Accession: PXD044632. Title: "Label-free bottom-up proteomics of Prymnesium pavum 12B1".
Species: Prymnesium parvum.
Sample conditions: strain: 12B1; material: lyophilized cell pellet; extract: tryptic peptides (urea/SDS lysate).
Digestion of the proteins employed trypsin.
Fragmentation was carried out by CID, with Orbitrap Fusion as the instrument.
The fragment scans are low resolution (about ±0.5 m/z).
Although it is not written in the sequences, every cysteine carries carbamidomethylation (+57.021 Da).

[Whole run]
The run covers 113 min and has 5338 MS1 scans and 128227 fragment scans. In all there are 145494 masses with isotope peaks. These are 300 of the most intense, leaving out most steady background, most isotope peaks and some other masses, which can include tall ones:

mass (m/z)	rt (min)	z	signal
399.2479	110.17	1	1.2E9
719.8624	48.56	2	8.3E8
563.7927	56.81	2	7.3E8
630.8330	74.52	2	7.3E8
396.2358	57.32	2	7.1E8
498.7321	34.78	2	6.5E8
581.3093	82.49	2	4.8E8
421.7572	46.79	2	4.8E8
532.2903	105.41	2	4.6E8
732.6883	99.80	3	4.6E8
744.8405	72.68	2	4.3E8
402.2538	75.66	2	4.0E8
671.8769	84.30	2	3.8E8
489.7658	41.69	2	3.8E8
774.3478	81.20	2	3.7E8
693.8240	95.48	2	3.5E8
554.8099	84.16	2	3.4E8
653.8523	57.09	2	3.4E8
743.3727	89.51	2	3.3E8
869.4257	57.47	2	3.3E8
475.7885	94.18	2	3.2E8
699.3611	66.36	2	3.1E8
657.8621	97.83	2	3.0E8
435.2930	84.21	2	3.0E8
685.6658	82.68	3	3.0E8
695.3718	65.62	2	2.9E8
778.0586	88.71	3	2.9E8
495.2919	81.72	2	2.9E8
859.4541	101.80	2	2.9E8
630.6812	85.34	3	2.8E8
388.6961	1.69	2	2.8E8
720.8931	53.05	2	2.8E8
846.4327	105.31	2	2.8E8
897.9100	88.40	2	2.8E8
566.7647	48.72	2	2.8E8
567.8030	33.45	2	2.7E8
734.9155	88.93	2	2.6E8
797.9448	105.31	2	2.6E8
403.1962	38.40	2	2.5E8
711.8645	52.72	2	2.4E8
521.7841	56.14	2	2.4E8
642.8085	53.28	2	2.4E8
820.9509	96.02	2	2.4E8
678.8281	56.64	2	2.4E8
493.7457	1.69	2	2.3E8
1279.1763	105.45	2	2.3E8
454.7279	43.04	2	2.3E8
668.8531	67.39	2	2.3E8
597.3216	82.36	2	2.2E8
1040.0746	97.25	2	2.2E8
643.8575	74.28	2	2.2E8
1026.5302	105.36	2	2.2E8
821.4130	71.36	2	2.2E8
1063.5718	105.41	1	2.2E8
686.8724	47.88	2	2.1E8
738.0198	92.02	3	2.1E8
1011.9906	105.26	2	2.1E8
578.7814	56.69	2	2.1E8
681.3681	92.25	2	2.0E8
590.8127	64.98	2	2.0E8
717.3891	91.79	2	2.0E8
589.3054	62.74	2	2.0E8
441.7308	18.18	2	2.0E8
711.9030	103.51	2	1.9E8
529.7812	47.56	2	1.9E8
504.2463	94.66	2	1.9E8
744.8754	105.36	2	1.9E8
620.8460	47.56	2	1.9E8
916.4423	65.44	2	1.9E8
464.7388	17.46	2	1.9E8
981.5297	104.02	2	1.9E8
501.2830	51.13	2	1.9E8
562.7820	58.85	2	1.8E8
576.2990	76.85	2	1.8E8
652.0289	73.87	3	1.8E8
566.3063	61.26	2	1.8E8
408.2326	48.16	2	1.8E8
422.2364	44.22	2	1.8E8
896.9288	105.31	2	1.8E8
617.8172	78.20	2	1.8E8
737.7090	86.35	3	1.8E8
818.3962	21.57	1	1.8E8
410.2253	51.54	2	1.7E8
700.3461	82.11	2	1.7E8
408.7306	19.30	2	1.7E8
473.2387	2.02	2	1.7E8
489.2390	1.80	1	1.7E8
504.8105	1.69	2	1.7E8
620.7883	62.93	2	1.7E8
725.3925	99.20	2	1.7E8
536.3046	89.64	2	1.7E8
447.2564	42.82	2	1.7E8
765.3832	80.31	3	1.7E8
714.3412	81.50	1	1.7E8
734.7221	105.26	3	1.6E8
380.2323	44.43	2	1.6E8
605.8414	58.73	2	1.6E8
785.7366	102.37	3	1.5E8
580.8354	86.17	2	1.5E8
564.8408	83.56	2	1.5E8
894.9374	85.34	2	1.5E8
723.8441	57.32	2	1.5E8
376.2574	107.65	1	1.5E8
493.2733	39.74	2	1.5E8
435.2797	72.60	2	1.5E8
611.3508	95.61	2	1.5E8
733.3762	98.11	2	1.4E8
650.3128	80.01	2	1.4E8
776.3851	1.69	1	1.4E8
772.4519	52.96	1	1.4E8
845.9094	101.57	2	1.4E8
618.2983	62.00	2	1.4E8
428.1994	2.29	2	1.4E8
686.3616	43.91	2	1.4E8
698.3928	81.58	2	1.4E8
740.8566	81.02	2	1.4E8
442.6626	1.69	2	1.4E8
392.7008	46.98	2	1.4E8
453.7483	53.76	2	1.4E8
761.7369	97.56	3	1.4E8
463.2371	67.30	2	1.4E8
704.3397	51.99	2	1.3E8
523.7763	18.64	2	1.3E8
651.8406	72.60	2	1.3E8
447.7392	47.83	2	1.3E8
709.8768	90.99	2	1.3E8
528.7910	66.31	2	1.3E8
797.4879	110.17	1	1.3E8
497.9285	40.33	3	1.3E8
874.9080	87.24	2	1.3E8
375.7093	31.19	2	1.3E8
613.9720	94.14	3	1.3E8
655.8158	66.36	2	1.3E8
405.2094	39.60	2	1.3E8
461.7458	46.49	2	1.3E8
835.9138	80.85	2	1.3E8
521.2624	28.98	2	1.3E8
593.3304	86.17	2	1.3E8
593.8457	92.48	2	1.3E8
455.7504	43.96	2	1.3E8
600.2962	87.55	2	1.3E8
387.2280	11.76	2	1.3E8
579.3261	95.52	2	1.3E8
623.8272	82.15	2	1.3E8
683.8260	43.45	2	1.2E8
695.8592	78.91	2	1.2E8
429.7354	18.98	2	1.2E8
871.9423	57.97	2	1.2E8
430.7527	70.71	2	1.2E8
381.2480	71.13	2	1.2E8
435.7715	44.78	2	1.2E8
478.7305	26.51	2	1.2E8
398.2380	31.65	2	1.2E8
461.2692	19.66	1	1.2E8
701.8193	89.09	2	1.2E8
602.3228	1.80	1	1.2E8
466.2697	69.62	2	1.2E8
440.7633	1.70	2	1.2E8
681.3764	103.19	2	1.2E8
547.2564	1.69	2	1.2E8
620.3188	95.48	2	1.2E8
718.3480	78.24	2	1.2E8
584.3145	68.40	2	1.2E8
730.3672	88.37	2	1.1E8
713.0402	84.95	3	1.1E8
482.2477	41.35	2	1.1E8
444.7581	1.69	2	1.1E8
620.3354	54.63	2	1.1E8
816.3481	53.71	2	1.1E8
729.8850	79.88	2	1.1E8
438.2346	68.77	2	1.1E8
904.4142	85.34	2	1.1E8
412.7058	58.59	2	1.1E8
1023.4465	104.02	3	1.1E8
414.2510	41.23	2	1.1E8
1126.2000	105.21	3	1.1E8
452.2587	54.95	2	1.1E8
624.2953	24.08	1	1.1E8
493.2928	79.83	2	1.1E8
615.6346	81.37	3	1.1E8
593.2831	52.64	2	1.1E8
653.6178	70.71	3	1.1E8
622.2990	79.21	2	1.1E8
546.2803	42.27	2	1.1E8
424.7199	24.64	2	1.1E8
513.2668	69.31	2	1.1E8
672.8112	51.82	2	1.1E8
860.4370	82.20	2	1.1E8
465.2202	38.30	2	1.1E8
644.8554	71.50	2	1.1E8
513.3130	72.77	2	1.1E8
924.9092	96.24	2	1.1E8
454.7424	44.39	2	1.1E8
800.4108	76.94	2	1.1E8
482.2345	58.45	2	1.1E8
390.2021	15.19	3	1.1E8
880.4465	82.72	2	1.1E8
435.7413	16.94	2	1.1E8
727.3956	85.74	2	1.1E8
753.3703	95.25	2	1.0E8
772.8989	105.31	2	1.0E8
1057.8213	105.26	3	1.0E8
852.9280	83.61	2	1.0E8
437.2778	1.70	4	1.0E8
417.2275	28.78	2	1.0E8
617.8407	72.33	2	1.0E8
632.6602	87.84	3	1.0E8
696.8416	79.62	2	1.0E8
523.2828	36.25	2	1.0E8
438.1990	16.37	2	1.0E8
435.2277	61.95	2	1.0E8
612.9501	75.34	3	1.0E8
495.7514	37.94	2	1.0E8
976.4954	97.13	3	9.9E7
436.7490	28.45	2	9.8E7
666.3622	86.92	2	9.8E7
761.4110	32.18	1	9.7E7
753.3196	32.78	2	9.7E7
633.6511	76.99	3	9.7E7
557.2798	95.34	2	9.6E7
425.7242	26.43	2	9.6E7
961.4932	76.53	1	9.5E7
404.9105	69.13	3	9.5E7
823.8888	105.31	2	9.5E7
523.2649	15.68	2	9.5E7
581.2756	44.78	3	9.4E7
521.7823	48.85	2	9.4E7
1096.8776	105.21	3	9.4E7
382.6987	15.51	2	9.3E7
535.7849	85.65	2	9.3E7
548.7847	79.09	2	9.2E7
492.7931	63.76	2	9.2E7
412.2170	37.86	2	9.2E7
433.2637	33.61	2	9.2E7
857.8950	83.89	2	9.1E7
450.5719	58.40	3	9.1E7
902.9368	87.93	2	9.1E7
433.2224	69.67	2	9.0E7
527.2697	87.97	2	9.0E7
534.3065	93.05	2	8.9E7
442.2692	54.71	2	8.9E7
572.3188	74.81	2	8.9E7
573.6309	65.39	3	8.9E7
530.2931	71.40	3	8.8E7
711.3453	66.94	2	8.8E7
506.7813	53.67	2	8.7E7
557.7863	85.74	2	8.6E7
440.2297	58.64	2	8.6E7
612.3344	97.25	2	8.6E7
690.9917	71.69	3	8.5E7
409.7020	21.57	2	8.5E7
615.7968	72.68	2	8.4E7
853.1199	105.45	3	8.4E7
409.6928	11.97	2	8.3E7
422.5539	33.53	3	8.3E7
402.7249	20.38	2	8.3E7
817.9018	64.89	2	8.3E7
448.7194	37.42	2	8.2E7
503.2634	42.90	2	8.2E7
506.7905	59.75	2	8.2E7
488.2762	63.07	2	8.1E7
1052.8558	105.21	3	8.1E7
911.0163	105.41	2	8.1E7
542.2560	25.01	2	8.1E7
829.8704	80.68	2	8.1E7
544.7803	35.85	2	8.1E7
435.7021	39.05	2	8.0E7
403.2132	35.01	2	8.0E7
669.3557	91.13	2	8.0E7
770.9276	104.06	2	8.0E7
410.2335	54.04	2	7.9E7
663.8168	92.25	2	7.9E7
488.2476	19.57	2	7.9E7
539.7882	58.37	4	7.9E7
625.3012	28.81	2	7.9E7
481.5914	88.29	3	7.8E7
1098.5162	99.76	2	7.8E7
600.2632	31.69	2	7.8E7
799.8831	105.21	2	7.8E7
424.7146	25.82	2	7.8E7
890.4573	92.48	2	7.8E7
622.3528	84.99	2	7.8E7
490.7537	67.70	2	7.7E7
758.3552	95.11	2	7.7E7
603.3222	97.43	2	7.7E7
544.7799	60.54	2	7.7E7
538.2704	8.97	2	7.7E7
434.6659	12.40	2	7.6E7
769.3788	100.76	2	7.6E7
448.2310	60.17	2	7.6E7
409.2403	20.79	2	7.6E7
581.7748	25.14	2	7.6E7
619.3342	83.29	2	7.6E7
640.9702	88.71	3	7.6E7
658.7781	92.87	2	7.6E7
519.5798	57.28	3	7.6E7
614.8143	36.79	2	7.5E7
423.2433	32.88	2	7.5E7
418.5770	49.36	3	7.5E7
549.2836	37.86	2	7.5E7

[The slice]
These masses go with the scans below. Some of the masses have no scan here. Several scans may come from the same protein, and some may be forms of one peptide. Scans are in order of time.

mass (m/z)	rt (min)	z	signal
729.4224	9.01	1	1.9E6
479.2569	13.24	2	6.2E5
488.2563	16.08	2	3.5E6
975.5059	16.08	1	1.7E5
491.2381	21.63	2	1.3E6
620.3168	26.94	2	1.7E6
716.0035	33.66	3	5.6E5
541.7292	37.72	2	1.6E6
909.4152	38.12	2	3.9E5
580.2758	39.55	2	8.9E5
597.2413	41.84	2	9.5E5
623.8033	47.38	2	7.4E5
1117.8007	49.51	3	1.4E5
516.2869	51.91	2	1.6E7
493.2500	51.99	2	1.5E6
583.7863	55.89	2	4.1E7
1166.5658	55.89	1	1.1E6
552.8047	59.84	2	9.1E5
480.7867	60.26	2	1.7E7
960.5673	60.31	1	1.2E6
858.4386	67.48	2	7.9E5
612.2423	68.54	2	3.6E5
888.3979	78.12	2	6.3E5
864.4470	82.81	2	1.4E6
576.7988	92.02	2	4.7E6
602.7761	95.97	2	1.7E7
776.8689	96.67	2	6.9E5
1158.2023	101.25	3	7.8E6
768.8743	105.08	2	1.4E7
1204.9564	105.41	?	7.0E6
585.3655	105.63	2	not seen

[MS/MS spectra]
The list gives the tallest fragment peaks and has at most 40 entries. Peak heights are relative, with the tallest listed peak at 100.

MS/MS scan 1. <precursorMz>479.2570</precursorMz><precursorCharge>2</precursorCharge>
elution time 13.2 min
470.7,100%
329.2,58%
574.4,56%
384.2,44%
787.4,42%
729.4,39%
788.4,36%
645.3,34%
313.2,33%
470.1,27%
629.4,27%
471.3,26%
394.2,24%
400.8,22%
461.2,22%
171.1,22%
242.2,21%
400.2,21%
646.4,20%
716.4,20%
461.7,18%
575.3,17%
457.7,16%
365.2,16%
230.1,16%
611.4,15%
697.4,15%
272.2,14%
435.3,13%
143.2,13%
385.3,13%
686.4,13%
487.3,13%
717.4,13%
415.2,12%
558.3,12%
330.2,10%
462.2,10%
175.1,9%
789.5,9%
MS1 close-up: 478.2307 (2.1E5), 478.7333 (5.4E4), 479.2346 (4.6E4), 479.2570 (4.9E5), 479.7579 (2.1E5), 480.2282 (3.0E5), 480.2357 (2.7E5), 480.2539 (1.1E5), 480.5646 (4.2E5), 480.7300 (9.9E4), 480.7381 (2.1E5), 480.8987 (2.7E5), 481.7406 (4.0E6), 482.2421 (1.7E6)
Proposed peptide: AVAAASSAGPR
Confidence in the match: very high, 99%
Fragment annotation:
m/z 175.1: y1
m/z 272.2: y2
m/z 329.2: y3
m/z 400.2: y4
m/z 487.3: y5
m/z 574.4: y6
m/z 645.3: y7
m/z 716.4: y8
m/z 787.4: y9
m/z 394.2: y9++
m/z 171.1: b2
m/z 242.2: b3
m/z 313.2: b4
m/z 384.2: b5
m/z 558.3: b7
m/z 629.4: b8
m/z 686.4: b9
m/z 143.2: a2
m/z 470.7: prec-H2O++
m/z 385.3: b5 iso1
m/z 575.3: y6 iso1

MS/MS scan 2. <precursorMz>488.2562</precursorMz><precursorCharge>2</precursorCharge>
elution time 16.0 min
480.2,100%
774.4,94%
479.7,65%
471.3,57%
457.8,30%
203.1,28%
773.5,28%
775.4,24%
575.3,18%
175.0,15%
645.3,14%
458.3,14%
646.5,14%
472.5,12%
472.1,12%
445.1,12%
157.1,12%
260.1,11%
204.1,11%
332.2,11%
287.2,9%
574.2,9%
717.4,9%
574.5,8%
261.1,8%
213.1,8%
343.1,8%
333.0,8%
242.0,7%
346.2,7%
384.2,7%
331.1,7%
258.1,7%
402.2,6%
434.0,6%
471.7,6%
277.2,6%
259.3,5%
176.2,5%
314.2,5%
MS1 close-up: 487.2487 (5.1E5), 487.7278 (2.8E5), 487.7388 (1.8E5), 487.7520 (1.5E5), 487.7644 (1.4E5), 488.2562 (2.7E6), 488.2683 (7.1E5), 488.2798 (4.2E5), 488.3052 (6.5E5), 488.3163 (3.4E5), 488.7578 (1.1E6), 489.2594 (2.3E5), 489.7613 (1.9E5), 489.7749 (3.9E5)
Proposed peptide: TTGAAEIQGK
Confidence in the match: very high, 99%
Fragment annotation:
m/z 204.1: y2
m/z 332.2: y3
m/z 574.2: y5
m/z 645.3: y6
m/z 773.5: y8
m/z 203.1: b2
m/z 260.1: b3
m/z 331.1: b4
m/z 402.2: b5
m/z 242.0: b3-H2O
m/z 384.2: b5-H2O
m/z 175.0: a2
m/z 479.7: prec-H2O++
m/z 480.2: prec-NH3++

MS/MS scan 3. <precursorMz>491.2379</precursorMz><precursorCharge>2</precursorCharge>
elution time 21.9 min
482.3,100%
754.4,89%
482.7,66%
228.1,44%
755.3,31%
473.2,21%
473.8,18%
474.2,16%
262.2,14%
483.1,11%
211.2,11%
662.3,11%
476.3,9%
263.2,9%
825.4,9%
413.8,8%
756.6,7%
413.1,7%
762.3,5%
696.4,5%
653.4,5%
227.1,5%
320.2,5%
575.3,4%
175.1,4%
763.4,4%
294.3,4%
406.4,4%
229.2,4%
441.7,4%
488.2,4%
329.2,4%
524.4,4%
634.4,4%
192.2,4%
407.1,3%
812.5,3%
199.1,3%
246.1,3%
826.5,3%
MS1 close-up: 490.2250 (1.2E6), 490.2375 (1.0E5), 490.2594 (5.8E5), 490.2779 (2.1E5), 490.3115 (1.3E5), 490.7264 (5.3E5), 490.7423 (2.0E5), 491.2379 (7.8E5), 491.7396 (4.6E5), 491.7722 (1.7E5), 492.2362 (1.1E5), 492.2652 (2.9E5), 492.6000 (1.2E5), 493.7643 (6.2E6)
Proposed peptide: VQTEMVM[+15.9949]K
Confidence in the match: moderate, 75%
Alternative assignments: VQTEM[+15.9949]VMK (very low, 25%)
Fragment annotation (first sequence):
m/z 294.3: y2
m/z 524.4: y4
m/z 653.4: y5
m/z 754.4: y6
m/z 441.7: y7++
m/z 228.1: b2
m/z 329.2: b3
m/z 211.2: b2-NH3
m/z 482.3: prec-H2O++
m/z 755.3: y6 iso1

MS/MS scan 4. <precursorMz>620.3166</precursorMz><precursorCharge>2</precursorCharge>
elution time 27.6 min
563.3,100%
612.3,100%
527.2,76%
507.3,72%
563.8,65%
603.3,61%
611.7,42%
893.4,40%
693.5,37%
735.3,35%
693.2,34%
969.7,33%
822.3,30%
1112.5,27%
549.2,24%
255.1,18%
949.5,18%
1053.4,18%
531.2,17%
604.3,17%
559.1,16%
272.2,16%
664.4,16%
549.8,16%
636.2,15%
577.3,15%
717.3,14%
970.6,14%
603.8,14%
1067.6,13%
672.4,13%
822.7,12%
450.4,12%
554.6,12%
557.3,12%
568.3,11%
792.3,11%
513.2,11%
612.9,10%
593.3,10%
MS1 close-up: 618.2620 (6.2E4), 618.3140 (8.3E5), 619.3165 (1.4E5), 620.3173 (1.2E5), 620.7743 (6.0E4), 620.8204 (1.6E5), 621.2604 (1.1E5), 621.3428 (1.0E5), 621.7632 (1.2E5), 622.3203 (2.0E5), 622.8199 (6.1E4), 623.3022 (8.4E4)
Proposed peptide: not identified

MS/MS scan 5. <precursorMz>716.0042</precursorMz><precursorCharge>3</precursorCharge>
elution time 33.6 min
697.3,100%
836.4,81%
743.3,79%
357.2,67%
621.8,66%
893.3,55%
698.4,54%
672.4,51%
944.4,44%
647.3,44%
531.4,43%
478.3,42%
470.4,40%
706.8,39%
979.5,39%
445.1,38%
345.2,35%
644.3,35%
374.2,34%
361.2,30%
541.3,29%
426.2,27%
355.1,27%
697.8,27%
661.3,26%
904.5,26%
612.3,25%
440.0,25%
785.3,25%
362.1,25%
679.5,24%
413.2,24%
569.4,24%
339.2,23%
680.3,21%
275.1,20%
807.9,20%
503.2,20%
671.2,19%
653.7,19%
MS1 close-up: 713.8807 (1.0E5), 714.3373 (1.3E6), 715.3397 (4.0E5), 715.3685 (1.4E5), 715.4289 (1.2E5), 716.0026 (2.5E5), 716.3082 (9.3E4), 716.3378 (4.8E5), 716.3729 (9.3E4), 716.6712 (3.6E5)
Proposed peptide: MGTANGEAATPSNPSVADKEAK
Confidence in the match: high, 90%
Fragment annotation:
m/z 944.4: y9
m/z 621.8: y12++
m/z 807.9: y16++
m/z 893.3: y18++
m/z 979.5: y20++
m/z 361.2: b4
m/z 904.5: b10
m/z 785.3: b9-H2O
m/z 661.3: y6 or b7
m/z 672.4: y13++ or y21+++
m/z 743.3: y15++ or b16++
m/z 836.4: y17++ or b18++

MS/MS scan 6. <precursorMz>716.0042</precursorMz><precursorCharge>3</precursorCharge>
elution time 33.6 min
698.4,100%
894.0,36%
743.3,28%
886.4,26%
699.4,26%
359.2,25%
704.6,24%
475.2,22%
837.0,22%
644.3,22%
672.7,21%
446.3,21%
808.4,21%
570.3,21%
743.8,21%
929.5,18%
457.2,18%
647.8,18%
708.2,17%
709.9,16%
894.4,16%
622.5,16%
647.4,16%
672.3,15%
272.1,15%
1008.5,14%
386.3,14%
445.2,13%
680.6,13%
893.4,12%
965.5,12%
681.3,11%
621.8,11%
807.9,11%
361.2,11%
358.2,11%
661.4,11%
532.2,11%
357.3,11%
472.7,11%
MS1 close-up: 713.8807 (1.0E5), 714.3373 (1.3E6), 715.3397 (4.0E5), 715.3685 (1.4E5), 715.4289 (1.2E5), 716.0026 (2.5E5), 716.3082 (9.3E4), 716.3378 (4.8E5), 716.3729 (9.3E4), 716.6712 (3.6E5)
Same precursor as scan 5 and at about the same time. Recurring here: that scan's b4, y12++, y16++ and y18++.
Proposed peptide: MGTANGEAATPSNPSVADKEAK
Confidence in the match: high, 90%
Fragment annotation:
m/z 661.4: y6
m/z 621.8: y12++
m/z 708.2: y14++
m/z 808.4: y16++
m/z 893.4: y18++
m/z 1008.5: y21++
m/z 361.2: b4
m/z 532.2: b6
m/z 272.1: b3-H2O
m/z 886.4: b10-H2O
m/z 457.2: b5-H2O or y4-H2O
m/z 475.2: y4 or b5
m/z 644.3: y6-NH3 or b7-NH3
m/z 672.3: y13++ or y21+++

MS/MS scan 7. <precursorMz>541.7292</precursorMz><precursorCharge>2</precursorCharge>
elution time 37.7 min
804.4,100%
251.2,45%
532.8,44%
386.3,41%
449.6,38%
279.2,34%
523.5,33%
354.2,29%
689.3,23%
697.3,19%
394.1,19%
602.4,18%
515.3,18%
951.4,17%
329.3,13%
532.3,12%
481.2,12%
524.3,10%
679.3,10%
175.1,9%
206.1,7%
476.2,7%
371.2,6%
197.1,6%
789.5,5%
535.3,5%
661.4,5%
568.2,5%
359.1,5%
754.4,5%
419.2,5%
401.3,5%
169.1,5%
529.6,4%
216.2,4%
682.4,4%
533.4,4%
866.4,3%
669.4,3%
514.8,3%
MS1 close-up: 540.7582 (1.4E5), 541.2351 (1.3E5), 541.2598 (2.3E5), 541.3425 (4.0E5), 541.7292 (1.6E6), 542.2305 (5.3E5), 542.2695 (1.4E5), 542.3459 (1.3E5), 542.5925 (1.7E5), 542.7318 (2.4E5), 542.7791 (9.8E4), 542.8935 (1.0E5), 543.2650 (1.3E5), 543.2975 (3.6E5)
Proposed peptide: MFDSSEGPGR
Confidence in the match: very high, 99%
Fragment annotation:
m/z 175.1: y1
m/z 329.3: y3
m/z 386.3: y4
m/z 515.3: y5
m/z 602.4: y6
m/z 689.3: y7
m/z 804.4: y8
m/z 951.4: y9
m/z 476.2: y9++
m/z 279.2: b2
m/z 394.1: b3
m/z 481.2: b4
m/z 568.2: b5
m/z 697.3: b6
m/z 754.4: b7
m/z 679.3: b6-H2O
m/z 251.2: a2
m/z 669.4: a6
m/z 532.8: prec-H2O++

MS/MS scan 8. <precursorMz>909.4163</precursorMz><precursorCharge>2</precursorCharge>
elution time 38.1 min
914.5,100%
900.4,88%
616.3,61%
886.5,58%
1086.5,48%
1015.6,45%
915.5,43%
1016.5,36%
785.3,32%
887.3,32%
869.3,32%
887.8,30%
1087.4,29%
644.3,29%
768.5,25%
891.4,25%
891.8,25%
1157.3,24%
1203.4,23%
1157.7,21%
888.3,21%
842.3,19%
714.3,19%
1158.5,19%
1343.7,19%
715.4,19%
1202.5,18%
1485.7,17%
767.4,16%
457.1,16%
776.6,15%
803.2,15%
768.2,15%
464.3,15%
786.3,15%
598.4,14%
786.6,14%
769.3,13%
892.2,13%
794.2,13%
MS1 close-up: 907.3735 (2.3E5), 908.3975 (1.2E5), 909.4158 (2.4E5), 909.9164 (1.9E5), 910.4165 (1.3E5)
Proposed peptide: MGTANGEAATPSNPSVADK
Confidence in the match: high, 90%
Fragment annotation:
m/z 616.3: y6
m/z 914.5: y9
m/z 1015.6: y10
m/z 1086.5: y11
m/z 1157.7: y12
m/z 1343.7: y14
m/z 1202.5: b13
m/z 1485.7: b16
m/z 598.4: y6-H2O
m/z 457.1: b5-H2O
m/z 644.3: b7-NH3
m/z 714.3: b8-H2O
m/z 785.3: b9-H2O
m/z 886.5: b10-H2O
m/z 900.4: prec-H2O++
m/z 786.3: b9-H2O iso1
m/z 887.3: b10-H2O iso1
m/z 915.5: y9 iso1
m/z 1016.5: y10 iso1
m/z 1087.4: y11 iso1
m/z 1158.5: y12 iso1

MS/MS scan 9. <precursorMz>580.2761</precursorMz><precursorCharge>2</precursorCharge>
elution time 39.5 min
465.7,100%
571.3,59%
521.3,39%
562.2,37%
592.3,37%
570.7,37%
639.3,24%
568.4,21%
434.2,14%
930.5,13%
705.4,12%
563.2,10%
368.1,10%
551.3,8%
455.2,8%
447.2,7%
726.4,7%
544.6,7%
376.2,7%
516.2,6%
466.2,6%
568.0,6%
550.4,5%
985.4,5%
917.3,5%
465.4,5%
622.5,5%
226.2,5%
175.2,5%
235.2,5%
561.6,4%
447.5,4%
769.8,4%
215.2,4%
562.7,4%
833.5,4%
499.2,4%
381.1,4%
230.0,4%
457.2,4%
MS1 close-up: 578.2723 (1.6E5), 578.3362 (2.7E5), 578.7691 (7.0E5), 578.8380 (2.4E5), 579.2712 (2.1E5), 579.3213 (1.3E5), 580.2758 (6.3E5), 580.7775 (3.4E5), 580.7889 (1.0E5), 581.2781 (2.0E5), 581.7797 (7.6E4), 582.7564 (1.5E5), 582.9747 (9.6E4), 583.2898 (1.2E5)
Proposed peptide: DNPQLASCVR
Confidence in the match: very high, 99%
Fragment annotation:
m/z 175.2: y1
m/z 434.2: y3
m/z 521.3: y4
m/z 592.3: y5
m/z 705.4: y6
m/z 833.5: y7
m/z 930.5: y8
m/z 465.7: y8++
m/z 230.0: b2
m/z 455.2: b4
m/z 568.4: b5
m/z 639.3: b6
m/z 726.4: b7
m/z 985.4: b9
m/z 550.4: b5-H2O
m/z 551.3: b5-NH3
m/z 571.3: prec-H2O++

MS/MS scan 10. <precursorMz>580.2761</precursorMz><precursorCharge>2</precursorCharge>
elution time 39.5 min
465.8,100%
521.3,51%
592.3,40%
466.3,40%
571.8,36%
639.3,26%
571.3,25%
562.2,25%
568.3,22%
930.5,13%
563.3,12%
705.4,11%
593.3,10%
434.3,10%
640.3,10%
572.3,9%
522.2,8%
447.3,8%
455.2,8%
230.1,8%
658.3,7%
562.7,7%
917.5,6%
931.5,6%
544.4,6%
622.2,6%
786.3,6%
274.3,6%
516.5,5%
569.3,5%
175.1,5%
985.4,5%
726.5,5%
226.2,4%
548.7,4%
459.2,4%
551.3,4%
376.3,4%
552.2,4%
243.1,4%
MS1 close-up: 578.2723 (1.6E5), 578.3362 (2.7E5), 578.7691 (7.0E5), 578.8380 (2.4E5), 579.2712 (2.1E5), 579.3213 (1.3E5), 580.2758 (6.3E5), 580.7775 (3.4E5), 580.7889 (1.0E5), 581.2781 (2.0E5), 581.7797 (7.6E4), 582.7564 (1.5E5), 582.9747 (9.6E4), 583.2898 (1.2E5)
The same precursor as scan 9 and at about the same time. Shared peaks include that scan's b9, y1, y3, y4, y5, y6, y8 and y8++.
Proposed peptide: DNPQLASCVR
Confidence in the match: very high, 99%
Fragment annotation:
m/z 175.1: y1
m/z 274.3: y2
m/z 434.3: y3
m/z 521.3: y4
m/z 592.3: y5
m/z 705.4: y6
m/z 930.5: y8
m/z 465.8: y8++
m/z 230.1: b2
m/z 455.2: b4
m/z 568.3: b5
m/z 639.3: b6
m/z 726.5: b7
m/z 985.4: b9
m/z 551.3: b5-NH3
m/z 571.3: prec-H2O++
m/z 522.2: y4 iso1
m/z 569.3: b5 iso1
m/z 593.3: y5 iso1
m/z 640.3: b6 iso1
m/z 931.5: y8 iso1

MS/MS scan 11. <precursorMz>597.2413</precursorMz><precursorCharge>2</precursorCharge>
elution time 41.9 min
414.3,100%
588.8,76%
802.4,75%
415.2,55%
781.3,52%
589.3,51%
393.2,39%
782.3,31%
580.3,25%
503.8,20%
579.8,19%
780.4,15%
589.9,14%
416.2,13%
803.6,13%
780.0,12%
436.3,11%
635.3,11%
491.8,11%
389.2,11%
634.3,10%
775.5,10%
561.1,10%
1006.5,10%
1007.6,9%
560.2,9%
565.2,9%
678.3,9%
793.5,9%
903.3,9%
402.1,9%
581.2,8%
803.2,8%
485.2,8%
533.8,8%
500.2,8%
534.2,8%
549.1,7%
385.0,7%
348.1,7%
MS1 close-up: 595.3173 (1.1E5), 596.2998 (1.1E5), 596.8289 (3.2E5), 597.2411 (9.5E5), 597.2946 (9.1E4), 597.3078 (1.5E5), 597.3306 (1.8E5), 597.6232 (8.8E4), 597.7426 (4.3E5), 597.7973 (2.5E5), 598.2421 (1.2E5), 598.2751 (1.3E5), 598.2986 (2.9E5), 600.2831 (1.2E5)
Proposed peptide: no confident match

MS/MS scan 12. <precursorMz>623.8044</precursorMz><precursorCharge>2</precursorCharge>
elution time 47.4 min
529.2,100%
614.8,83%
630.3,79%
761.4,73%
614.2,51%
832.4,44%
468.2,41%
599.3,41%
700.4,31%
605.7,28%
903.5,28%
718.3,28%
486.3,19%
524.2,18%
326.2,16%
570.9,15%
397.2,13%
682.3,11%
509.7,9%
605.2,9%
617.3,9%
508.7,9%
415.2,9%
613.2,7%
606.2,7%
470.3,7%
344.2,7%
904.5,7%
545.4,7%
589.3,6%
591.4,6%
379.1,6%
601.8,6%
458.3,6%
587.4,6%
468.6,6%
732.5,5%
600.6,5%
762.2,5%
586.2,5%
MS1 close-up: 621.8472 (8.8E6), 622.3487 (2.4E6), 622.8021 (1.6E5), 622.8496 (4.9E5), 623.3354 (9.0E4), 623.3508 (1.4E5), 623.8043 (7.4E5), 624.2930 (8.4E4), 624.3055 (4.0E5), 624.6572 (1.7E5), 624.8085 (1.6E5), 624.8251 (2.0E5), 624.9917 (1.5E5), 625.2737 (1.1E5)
Proposed peptide: ETIAAMTPEQR
Confidence in the match: very high, 99%
Fragment annotation:
m/z 529.2: y4
m/z 630.3: y5
m/z 761.4: y6
m/z 832.4: y7
m/z 903.5: y8
m/z 508.7: y9++
m/z 344.2: b3
m/z 415.2: b4
m/z 486.3: b5
m/z 617.3: b6
m/z 718.3: b7
m/z 613.2: y5-NH3
m/z 326.2: b3-H2O
m/z 397.2: b4-H2O
m/z 468.2: b5-H2O
m/z 599.3: b6-H2O
m/z 700.4: b7-H2O
m/z 458.3: a5
m/z 589.3: a6
m/z 614.8: prec-H2O++
m/z 762.2: y6 iso1
m/z 904.5: y8 iso1

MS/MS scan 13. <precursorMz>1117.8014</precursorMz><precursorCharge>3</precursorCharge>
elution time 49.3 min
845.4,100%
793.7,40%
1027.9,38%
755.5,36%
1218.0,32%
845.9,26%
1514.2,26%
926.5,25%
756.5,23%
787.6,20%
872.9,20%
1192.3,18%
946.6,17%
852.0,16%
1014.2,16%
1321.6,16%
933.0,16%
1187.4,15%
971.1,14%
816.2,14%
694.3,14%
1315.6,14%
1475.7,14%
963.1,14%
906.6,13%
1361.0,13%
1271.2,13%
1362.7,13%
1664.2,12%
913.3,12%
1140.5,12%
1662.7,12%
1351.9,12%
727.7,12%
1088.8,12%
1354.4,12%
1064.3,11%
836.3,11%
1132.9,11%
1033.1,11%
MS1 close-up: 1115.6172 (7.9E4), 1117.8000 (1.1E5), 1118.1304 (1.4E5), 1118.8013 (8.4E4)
Proposed peptide: no reliable match

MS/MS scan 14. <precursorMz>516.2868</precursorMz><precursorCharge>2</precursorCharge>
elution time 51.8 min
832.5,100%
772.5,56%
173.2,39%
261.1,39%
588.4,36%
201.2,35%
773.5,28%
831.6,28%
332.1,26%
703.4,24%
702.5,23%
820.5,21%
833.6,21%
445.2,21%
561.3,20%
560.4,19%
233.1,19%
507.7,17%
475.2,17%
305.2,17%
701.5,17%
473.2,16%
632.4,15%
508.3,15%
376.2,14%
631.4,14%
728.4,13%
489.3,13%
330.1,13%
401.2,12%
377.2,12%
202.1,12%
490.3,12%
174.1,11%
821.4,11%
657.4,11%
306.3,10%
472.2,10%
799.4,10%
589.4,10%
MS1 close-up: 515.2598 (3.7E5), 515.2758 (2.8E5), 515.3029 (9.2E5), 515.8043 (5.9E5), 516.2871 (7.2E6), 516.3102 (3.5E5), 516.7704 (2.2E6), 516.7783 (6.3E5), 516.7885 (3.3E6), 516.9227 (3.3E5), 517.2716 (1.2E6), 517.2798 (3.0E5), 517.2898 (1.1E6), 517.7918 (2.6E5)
Proposed peptide: SIEAAAIAASK
Confidence in the match: very high, 99%
Fragment annotation:
m/z 305.2: y3
m/z 376.2: y4
m/z 489.3: y5
m/z 560.4: y6
m/z 631.4: y7
m/z 702.5: y8
m/z 831.6: y9
m/z 201.2: b2
m/z 330.1: b3
m/z 401.2: b4
m/z 472.2: b5
m/z 173.2: a2

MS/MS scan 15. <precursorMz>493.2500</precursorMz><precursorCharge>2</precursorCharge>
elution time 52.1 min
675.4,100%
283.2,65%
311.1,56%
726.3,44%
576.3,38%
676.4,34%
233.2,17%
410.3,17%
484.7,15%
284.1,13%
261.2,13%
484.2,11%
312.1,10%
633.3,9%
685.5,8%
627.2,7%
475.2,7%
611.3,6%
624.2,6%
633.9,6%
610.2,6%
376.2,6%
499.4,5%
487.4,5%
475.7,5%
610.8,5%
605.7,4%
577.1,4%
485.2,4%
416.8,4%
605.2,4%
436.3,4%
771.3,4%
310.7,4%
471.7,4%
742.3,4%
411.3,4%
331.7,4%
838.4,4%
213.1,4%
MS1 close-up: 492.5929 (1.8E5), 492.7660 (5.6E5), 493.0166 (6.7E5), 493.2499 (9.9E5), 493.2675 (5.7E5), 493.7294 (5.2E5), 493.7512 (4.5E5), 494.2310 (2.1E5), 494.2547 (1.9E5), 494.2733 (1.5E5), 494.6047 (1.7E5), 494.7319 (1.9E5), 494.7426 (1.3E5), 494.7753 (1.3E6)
Proposed peptide: FYVTDGGVK
Confidence in the match: high, 95%
Fragment annotation:
m/z 475.2: y5
m/z 576.3: y6
m/z 675.4: y7
m/z 838.4: y8
m/z 311.1: b2
m/z 410.3: b3
m/z 283.2: a2
m/z 484.2: prec-H2O++
m/z 411.3: b3 iso1
m/z 676.4: y7 iso1

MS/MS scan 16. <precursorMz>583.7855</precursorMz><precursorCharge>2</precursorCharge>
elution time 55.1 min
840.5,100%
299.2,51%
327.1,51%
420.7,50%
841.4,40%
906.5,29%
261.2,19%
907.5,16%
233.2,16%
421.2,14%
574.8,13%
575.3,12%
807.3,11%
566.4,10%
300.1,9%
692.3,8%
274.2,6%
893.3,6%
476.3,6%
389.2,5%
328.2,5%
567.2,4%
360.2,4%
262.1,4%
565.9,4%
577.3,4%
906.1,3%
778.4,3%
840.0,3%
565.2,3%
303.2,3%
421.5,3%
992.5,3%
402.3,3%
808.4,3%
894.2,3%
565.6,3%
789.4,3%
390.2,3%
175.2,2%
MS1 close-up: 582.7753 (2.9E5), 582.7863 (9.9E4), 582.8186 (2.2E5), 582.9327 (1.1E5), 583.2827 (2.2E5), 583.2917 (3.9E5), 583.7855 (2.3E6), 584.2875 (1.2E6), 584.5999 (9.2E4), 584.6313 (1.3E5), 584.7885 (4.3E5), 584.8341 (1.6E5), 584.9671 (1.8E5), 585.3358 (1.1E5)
Proposed peptide: IFVDTDSDVR
Confidence in the match: very high, 99%
Fragment annotation:
m/z 175.2: y1
m/z 274.2: y2
m/z 389.2: y3
m/z 476.3: y4
m/z 692.3: y6
m/z 807.3: y7
m/z 906.5: y8
m/z 261.2: b2
m/z 360.2: b3
m/z 778.4: b7
m/z 893.3: b8
m/z 992.5: b9
m/z 789.4: y7-H2O
m/z 233.2: a2
m/z 574.8: prec-H2O++
m/z 808.4: y7 iso1
m/z 894.2: b8 iso1
m/z 907.5: y8 iso1

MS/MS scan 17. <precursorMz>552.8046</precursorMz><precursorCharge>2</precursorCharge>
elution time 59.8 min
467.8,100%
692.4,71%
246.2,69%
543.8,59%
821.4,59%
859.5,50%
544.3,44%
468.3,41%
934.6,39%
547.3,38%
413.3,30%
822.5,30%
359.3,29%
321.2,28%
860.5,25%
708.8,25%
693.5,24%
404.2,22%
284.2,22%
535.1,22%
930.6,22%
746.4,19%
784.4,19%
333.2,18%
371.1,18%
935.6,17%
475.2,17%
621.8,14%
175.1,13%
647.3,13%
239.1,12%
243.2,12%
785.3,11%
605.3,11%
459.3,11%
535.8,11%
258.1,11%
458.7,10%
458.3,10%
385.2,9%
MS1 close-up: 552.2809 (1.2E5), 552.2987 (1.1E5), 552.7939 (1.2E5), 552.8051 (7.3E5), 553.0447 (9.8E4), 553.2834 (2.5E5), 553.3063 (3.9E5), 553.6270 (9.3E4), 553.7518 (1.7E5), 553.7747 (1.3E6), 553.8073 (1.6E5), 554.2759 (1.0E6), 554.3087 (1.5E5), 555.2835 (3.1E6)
Proposed peptide: SVALEM[+15.9949]VIAR
Confidence in the match: very high, 99%
Fragment annotation:
m/z 175.1: y1
m/z 246.2: y2
m/z 359.3: y3
m/z 458.3: y4
m/z 605.3: y5
m/z 258.1: b3
m/z 647.3: b6
m/z 746.4: b7
m/z 859.5: b8
m/z 930.6: b9
m/z 543.8: prec-H2O++
m/z 860.5: b8 iso1

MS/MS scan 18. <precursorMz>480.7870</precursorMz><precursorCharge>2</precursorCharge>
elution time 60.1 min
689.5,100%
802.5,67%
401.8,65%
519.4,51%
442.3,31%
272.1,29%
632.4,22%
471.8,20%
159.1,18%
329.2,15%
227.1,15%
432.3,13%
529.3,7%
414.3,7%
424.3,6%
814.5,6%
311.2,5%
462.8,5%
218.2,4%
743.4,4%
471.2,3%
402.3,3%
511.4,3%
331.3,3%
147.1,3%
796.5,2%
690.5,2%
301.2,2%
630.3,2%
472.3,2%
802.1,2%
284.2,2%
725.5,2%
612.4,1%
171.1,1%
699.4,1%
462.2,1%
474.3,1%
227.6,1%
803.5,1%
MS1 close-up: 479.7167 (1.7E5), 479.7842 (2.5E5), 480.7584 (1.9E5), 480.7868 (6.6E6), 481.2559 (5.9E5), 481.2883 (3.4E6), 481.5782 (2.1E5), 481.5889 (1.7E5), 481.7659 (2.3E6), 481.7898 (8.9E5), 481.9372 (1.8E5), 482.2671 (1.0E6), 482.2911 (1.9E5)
Proposed peptide: SALGLSTIAK
Confidence in the match: very high, 99%
Fragment annotation:
m/z 147.1: y1
m/z 218.2: y2
m/z 331.3: y3
m/z 432.3: y4
m/z 519.4: y5
m/z 632.4: y6
m/z 689.5: y7
m/z 802.5: y8
m/z 401.8: y8++
m/z 159.1: b2
m/z 272.1: b3
m/z 329.2: b4
m/z 442.3: b5
m/z 529.3: b6
m/z 630.3: b7
m/z 743.4: b8
m/z 814.5: b9
m/z 311.2: b4-H2O
m/z 424.3: b5-H2O
m/z 511.4: b6-H2O
m/z 612.4: b7-H2O
m/z 796.5: b9-H2O
m/z 301.2: a4
m/z 471.8: prec-H2O++
m/z 690.5: y7 iso1
m/z 803.5: y8 iso1

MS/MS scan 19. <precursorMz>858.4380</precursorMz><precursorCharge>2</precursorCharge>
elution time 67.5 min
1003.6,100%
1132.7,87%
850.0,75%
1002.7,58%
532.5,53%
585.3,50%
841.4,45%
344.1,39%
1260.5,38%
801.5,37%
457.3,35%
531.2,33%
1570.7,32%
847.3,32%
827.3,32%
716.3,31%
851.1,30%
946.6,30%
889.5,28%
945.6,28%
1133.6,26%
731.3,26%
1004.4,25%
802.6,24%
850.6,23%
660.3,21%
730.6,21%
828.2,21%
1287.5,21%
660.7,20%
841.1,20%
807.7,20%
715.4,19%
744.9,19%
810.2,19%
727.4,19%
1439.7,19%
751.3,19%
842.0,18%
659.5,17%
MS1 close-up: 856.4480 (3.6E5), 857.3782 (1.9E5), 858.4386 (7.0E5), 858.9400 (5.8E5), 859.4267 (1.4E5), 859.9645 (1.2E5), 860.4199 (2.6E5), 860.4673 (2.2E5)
Proposed peptide: VEDLQEGGSAAQTGLLK
Confidence in the match: very high, 99%
Fragment annotation:
m/z 531.2: y5
m/z 659.5: y6
m/z 730.6: y7
m/z 801.5: y8
m/z 945.6: y10
m/z 1002.7: y11
m/z 344.1: b3
m/z 457.3: b4
m/z 585.3: b5
m/z 1439.7: b15-NH3
m/z 802.6: y8 iso1

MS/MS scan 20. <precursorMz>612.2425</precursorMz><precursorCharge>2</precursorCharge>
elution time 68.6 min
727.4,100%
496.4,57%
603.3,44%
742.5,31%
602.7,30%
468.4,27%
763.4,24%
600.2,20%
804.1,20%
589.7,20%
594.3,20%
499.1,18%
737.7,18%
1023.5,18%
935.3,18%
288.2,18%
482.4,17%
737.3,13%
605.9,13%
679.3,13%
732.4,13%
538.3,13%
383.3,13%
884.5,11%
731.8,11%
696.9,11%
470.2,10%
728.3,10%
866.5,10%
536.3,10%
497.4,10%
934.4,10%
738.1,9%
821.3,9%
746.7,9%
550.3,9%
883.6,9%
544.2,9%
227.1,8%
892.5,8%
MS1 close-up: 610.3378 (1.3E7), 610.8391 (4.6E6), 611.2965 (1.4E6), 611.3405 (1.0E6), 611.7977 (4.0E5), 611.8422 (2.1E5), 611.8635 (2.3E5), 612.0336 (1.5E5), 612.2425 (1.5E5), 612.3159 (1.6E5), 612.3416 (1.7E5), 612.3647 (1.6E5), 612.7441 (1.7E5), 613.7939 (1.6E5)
Proposed peptide: SDEEYDYFR
Confidence in the match: high, 90%
Fragment annotation:
m/z 600.2: y4
m/z 763.4: y5
m/z 892.5: y6
m/z 603.3: prec-H2O++

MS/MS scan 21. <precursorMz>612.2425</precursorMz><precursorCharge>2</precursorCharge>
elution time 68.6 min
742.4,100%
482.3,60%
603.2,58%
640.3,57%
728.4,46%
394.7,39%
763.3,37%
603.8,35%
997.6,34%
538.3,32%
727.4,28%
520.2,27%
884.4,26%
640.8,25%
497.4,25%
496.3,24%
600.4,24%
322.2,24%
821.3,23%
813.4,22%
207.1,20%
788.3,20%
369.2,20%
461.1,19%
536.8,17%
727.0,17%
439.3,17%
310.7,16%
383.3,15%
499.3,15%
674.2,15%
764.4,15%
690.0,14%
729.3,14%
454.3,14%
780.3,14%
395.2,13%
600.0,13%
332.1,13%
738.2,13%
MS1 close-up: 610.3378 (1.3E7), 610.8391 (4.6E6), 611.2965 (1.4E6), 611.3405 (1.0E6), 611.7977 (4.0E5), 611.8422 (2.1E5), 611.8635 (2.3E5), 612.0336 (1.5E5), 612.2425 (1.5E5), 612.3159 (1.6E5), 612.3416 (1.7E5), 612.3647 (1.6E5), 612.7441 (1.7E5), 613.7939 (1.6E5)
Proposed peptide: SDEEYDYFR
Confidence in the match: very high, 99%
Fragment annotation:
m/z 322.2: y2
m/z 600.4: y4
m/z 763.3: y5
m/z 332.1: b3
m/z 461.1: b4
m/z 884.4: b7-H2O
m/z 603.2: prec-H2O++
m/z 764.4: y5 iso1

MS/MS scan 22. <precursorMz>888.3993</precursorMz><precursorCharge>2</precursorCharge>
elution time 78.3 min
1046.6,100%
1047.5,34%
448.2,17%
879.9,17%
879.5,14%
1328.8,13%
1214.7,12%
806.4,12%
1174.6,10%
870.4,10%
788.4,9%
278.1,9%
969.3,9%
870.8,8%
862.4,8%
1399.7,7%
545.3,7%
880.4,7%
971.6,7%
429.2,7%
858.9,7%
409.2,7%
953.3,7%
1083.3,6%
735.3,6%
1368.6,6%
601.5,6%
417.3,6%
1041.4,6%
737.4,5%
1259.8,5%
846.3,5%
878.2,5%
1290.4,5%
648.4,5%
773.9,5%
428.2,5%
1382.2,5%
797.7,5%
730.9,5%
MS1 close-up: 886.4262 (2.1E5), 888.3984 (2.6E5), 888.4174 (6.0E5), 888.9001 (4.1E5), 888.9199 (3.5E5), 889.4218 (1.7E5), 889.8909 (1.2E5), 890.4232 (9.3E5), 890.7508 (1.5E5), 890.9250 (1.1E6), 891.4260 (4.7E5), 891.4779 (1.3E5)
Proposed peptide: YNVANMNYASSISDAR
Confidence in the match: very high, 99%
Fragment annotation:
m/z 648.4: y6
m/z 735.3: y7
m/z 806.4: y8
m/z 969.3: y9
m/z 1214.7: y11
m/z 1399.7: y13
m/z 278.1: b2
m/z 1041.4: b9
m/z 788.4: y8-H2O
m/z 545.3: b5-NH3
m/z 953.3: b8-NH3
m/z 448.2: y4 or b4
m/z 1328.8: y12 or b12
m/z 879.5: prec-H2O++

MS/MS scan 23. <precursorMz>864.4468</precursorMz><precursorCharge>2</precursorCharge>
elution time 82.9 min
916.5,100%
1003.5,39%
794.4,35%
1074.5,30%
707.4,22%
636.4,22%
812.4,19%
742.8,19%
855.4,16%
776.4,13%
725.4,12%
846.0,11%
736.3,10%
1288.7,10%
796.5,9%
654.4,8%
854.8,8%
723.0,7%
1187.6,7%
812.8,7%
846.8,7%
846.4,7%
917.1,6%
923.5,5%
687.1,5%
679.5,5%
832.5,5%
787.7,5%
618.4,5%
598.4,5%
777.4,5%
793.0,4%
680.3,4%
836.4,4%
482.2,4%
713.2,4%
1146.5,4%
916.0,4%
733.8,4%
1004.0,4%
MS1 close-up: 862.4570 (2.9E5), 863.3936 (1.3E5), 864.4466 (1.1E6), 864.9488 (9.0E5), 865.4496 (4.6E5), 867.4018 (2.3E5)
Proposed peptide: ATAPVTLASPPEDGFVR
Confidence in the match: high, 90%
Fragment annotation:
m/z 916.5: y8
m/z 1003.5: y9
m/z 1074.5: y10
m/z 1187.6: y11
m/z 1288.7: y12
m/z 742.8: y14++
m/z 654.4: b7
m/z 725.4: b8
m/z 812.4: b9
m/z 636.4: b7-H2O
m/z 707.4: b8-H2O
m/z 794.4: b9-H2O
m/z 855.4: prec-H2O++

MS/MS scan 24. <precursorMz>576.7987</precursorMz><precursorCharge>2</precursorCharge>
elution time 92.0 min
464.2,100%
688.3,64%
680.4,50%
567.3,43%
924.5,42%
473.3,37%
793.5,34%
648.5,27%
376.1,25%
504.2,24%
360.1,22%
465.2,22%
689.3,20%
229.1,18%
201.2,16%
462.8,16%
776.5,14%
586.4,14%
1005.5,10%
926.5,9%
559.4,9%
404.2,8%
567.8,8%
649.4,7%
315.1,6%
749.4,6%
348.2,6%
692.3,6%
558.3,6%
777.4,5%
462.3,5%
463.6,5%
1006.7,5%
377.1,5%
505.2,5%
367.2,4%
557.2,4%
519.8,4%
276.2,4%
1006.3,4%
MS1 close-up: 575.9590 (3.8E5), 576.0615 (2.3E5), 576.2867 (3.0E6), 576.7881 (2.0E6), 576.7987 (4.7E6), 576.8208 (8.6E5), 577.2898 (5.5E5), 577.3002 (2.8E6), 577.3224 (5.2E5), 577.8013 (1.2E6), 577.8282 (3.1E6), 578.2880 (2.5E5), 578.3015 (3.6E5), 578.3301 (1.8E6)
Proposed peptide: DIMILYDAAK
Confidence in the match: very high, 99%
Fragment annotation:
m/z 404.2: y4
m/z 567.3: y5
m/z 680.4: y6
m/z 793.5: y7
m/z 924.5: y8
m/z 462.8: y8++
m/z 229.1: b2
m/z 360.1: b3
m/z 473.3: b4
m/z 586.4: b5
m/z 749.4: b6
m/z 776.5: y7-NH3
m/z 558.3: a5
m/z 201.2: a2 or y2-NH3
m/z 567.8: prec-H2O++
m/z 777.4: y7-NH3 iso1

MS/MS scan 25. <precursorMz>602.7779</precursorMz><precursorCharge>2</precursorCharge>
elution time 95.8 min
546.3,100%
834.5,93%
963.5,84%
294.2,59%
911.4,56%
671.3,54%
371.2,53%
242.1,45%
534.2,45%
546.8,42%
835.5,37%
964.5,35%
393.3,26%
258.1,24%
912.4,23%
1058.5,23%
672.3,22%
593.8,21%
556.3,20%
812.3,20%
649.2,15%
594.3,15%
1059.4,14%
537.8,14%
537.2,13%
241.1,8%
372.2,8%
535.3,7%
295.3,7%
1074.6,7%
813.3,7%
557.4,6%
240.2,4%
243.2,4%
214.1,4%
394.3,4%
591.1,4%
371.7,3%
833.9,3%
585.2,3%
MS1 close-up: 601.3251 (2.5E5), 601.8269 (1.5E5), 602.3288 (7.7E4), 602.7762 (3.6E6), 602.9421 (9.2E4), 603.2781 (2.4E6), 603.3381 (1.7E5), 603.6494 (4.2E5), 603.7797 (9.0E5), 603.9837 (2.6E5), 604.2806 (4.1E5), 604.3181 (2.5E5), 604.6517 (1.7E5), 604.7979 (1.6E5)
Proposed peptide: unidentified

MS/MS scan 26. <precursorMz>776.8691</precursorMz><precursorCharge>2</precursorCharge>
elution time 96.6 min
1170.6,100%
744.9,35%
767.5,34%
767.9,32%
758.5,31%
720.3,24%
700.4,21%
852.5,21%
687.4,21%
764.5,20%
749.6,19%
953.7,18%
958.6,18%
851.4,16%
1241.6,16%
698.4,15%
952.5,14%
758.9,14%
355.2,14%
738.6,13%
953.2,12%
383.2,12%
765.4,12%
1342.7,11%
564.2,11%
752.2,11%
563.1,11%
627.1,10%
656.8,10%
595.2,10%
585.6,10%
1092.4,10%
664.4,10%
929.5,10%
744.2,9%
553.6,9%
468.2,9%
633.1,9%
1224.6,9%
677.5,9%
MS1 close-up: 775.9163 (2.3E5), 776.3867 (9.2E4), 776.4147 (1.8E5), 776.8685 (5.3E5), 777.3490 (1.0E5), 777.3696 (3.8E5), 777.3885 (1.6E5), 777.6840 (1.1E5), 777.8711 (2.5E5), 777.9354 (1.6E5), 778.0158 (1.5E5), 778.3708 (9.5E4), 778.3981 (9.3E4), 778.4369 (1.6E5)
Proposed peptide: LPTAPDLFGSM[+15.9949]EMK
Confidence in the match: low, 50%
Alternative assignments: LPTAPDLFGSMEM[+15.9949]K (low, 40%)
Fragment annotation (first sequence):
m/z 698.4: y6
m/z 958.6: y8
m/z 1170.6: y10
m/z 1241.6: y11
m/z 1342.7: y12
m/z 383.2: b4
m/z 595.2: b6
m/z 1224.6: y11-NH3
m/z 355.2: a4
m/z 767.5: prec-H2O++

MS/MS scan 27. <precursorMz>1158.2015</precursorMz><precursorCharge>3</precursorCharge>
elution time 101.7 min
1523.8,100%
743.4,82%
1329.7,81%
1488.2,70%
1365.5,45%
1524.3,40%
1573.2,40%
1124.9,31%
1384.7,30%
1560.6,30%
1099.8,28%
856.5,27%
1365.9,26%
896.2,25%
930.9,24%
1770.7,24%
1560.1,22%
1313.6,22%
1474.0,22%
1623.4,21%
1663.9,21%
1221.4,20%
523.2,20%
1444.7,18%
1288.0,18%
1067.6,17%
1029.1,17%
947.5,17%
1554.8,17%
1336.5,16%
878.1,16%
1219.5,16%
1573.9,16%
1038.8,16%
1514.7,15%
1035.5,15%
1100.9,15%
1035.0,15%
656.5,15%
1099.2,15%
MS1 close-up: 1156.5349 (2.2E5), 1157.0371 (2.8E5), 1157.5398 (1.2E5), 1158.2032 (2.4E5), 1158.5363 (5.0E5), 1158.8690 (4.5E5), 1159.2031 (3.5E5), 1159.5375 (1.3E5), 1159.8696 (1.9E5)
Proposed peptide: EVVVASETDDDQDEDRDGIADVDQISPDALLK
Confidence in the match: very high, 99%
Fragment annotation:
m/z 656.5: y6
m/z 743.4: y7
m/z 856.5: y8
m/z 1099.8: y10
m/z 1313.6: y12
m/z 1384.7: y13
m/z 1554.8: y15
m/z 1035.5: y19++
m/z 1329.7: y24++
m/z 1444.7: y26++
m/z 1488.2: y27++
m/z 1523.8: y28++
m/z 1573.2: y29++
m/z 1365.5: b25++
m/z 1663.9: b31++
m/z 1514.7: b14-H2O or y28-H2O++
m/z 1100.9: y10 iso1

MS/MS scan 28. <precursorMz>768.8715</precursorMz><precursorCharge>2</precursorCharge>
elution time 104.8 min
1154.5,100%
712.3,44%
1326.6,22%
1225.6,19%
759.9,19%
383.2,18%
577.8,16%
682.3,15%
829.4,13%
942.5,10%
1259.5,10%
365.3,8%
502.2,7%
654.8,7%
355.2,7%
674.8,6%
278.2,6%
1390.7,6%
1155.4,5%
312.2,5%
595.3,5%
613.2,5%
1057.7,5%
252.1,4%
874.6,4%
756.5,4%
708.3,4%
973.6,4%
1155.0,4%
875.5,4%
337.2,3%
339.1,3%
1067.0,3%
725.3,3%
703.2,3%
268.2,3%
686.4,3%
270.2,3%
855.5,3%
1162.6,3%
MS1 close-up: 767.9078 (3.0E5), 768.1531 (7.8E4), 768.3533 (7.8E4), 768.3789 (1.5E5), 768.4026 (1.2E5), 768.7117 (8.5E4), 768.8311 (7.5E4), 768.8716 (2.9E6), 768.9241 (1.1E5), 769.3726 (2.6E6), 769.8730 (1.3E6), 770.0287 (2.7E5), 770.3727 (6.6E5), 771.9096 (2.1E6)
Proposed peptide: LPTAPDLFGSMEMK
Confidence in the match: very high, 99%
Fragment annotation:
m/z 278.2: y2
m/z 682.3: y6
m/z 829.4: y7
m/z 942.5: y8
m/z 1154.5: y10
m/z 577.8: y10++
m/z 1225.6: y11
m/z 613.2: y11++
m/z 1326.6: y12
m/z 712.3: y13++
m/z 312.2: b3
m/z 383.2: b4
m/z 595.3: b6
m/z 708.3: b7
m/z 855.5: b8
m/z 1259.5: b12
m/z 1390.7: b13
m/z 654.8: y12-H2O++
m/z 365.3: b4-H2O
m/z 355.2: a4
m/z 759.9: prec-H2O++

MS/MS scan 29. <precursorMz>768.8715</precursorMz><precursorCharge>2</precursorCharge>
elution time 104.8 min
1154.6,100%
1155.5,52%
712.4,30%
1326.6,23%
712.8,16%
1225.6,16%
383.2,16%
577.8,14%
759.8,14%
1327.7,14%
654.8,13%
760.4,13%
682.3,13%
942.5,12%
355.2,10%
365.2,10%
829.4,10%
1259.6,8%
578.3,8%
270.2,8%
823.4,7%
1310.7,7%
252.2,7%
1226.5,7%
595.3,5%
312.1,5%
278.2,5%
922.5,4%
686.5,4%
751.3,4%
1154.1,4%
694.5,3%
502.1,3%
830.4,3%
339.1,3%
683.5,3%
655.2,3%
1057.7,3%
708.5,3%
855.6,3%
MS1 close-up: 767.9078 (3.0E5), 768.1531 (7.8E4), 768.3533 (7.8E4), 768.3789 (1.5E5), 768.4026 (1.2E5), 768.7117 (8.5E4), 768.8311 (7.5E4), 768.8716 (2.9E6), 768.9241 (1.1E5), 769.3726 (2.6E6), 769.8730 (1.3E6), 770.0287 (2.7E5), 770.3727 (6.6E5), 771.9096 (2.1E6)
Same precursor as scan 28 and at about the same time. Recurring here: scan 28's y6, y7, y8, y10, y10++, y11, y12 and y13++.
Proposed peptide: LPTAPDLFGSMEMK
Confidence in the match: very high, 99%
Fragment annotation:
m/z 278.2: y2
m/z 682.3: y6
m/z 829.4: y7
m/z 942.5: y8
m/z 1154.6: y10
m/z 577.8: y10++
m/z 1225.6: y11
m/z 1326.6: y12
m/z 712.4: y13++
m/z 312.1: b3
m/z 383.2: b4
m/z 595.3: b6
m/z 708.5: b7
m/z 855.6: b8
m/z 1259.6: b12
m/z 654.8: y12-H2O++
m/z 365.2: b4-H2O
m/z 355.2: a4
m/z 759.8: prec-H2O++
m/z 683.5: y6 iso1
m/z 830.4: y7 iso1
m/z 1155.5: y10 iso1
m/z 1226.5: y11 iso1
m/z 1327.7: y12 iso1

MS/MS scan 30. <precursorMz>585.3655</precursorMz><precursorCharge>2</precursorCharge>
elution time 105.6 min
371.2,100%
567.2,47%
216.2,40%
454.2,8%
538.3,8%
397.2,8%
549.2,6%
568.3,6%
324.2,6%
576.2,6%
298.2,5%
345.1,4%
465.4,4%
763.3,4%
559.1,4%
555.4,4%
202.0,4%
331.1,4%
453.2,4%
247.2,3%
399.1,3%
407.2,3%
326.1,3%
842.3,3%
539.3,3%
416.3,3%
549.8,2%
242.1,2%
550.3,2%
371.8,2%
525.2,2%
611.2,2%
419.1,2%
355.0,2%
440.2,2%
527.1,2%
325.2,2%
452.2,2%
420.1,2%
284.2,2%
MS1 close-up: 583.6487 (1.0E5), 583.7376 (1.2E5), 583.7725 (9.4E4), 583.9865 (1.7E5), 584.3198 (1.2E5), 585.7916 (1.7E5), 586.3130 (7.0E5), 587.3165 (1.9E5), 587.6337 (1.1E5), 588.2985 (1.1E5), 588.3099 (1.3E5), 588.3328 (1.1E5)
Proposed peptide: no confident match

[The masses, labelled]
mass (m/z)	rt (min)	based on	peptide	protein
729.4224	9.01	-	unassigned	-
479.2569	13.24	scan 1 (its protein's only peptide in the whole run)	AVAAASSAGPR	RING-type E3 ubiquitin transferase (A0AB34JZZ4) (rests on one peptide)
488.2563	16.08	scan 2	TTGAAEIQGK	PH domain-containing protein (A0AB34IZV7)
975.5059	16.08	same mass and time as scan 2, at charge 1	TTGAAEIQGK	PH domain-containing protein (A0AB34IZV7)
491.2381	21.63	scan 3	VQTEMVM[+15.9949]K (site uncertain)	V-type proton ATPase proteolipid subunit (A0AB34INF1)
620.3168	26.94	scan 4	unassigned	-
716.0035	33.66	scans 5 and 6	MGTANGEAATPSNPSVADKEAK	SEC63 domain-containing protein (A0AB34JPU0)
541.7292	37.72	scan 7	MFDSSEGPGR	peptidylprolyl isomerase (A0AB34IHN5)
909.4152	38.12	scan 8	MGTANGEAATPSNPSVADK	SEC63 domain-containing protein (A0AB34JPU0)
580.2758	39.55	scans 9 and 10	DNPQLASCVR	Uncharacterized protein (A0AB34IT27)
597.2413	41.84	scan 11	unassigned	-
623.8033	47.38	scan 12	ETIAAMTPEQR	SEC63 domain-containing protein (A0AB34JPU0)
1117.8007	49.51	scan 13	unassigned	-
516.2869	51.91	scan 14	SIEAAAIAASK	Uncharacterized protein (A0AB34IT27)
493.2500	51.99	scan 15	FYVTDGGVK	peptidylprolyl isomerase (A0AB34IHN5)
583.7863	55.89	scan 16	IFVDTDSDVR	Uridine kinase (A0AB34JGT8)
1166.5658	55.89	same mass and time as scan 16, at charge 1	IFVDTDSDVR	Uridine kinase (A0AB34JGT8)
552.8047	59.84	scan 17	SVALEM[+15.9949]VIAR	Uridine kinase (A0AB34JGT8)
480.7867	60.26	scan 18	SALGLSTIAK	V-type proton ATPase proteolipid subunit (A0AB34INF1)
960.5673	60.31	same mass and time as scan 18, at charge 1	SALGLSTIAK	V-type proton ATPase proteolipid subunit (A0AB34INF1)
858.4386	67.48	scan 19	VEDLQEGGSAAQTGLLK	PDZ domain-containing protein (A0AB34IV88)
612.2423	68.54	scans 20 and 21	SDEEYDYFR	PDZ domain-containing protein (A0AB34IV88)
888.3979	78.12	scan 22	YNVANMNYASSISDAR	Uncharacterized protein (A0AB34IKF6)
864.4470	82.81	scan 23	ATAPVTLASPPEDGFVR	Uncharacterized protein (A0AB34IKF6)
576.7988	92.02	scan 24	DIMILYDAAK	Uncharacterized protein (A0AB34IT27)
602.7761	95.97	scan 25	unassigned	-
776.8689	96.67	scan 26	LPTAPDLFGSM[+15.9949]EMK (site uncertain)	Uncharacterized protein (A0AB34IT27)
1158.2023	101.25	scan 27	EVVVASETDDDQDEDRDGIADVDQISPDALLK	Uncharacterized protein (A0AB34IT27)
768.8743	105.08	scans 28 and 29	LPTAPDLFGSMEMK	Uncharacterized protein (A0AB34IT27)
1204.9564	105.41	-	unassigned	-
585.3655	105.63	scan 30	unassigned	-

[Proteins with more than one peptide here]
- Scans 3 and 18: 2 peptides of V-type proton ATPase proteolipid subunit (AB1Y20_011020, A0AB34INF1). These scans cover residues 71-80 and 86-93 of its 211 residues.
- Scans 5, 6, 8 and 12: 3 peptides of SEC63 domain-containing protein (AB1Y20_017934, A0AB34JPU0). These scans cover residues 18-39 and 61-71 of its 467 residues.
- Scans 7 and 15: 2 peptides of peptidylprolyl isomerase (AB1Y20_013863, A0AB34IHN5). These scans cover residues 54-62 and 99-108 of its 185 residues.
- Scans 9, 10, 14, 24, 26, 27, 28 and 29: 5 peptides of Uncharacterized protein (AB1Y20_008381, A0AB34IT27). These scans cover residues 9-22, 39-59 and 134-175 of its 378 residues.
- Scans 16 and 17: 2 peptides of Uridine kinase (AB1Y20_023633, A0AB34JGT8). These scans cover residues 196-205 and 257-266 of its 279 residues.
- Scans 19, 20 and 21: 2 peptides of PDZ domain-containing protein (AB1Y20_007777, A0AB34IV88). These scans cover residues 40-48 and 75-91 of its 239 residues.
- Scans 22 and 23: 2 peptides of Uncharacterized protein (AB1Y20_012409, A0AB34IKF6). These scans cover residues 73-89 and 175-190 of its 292 residues.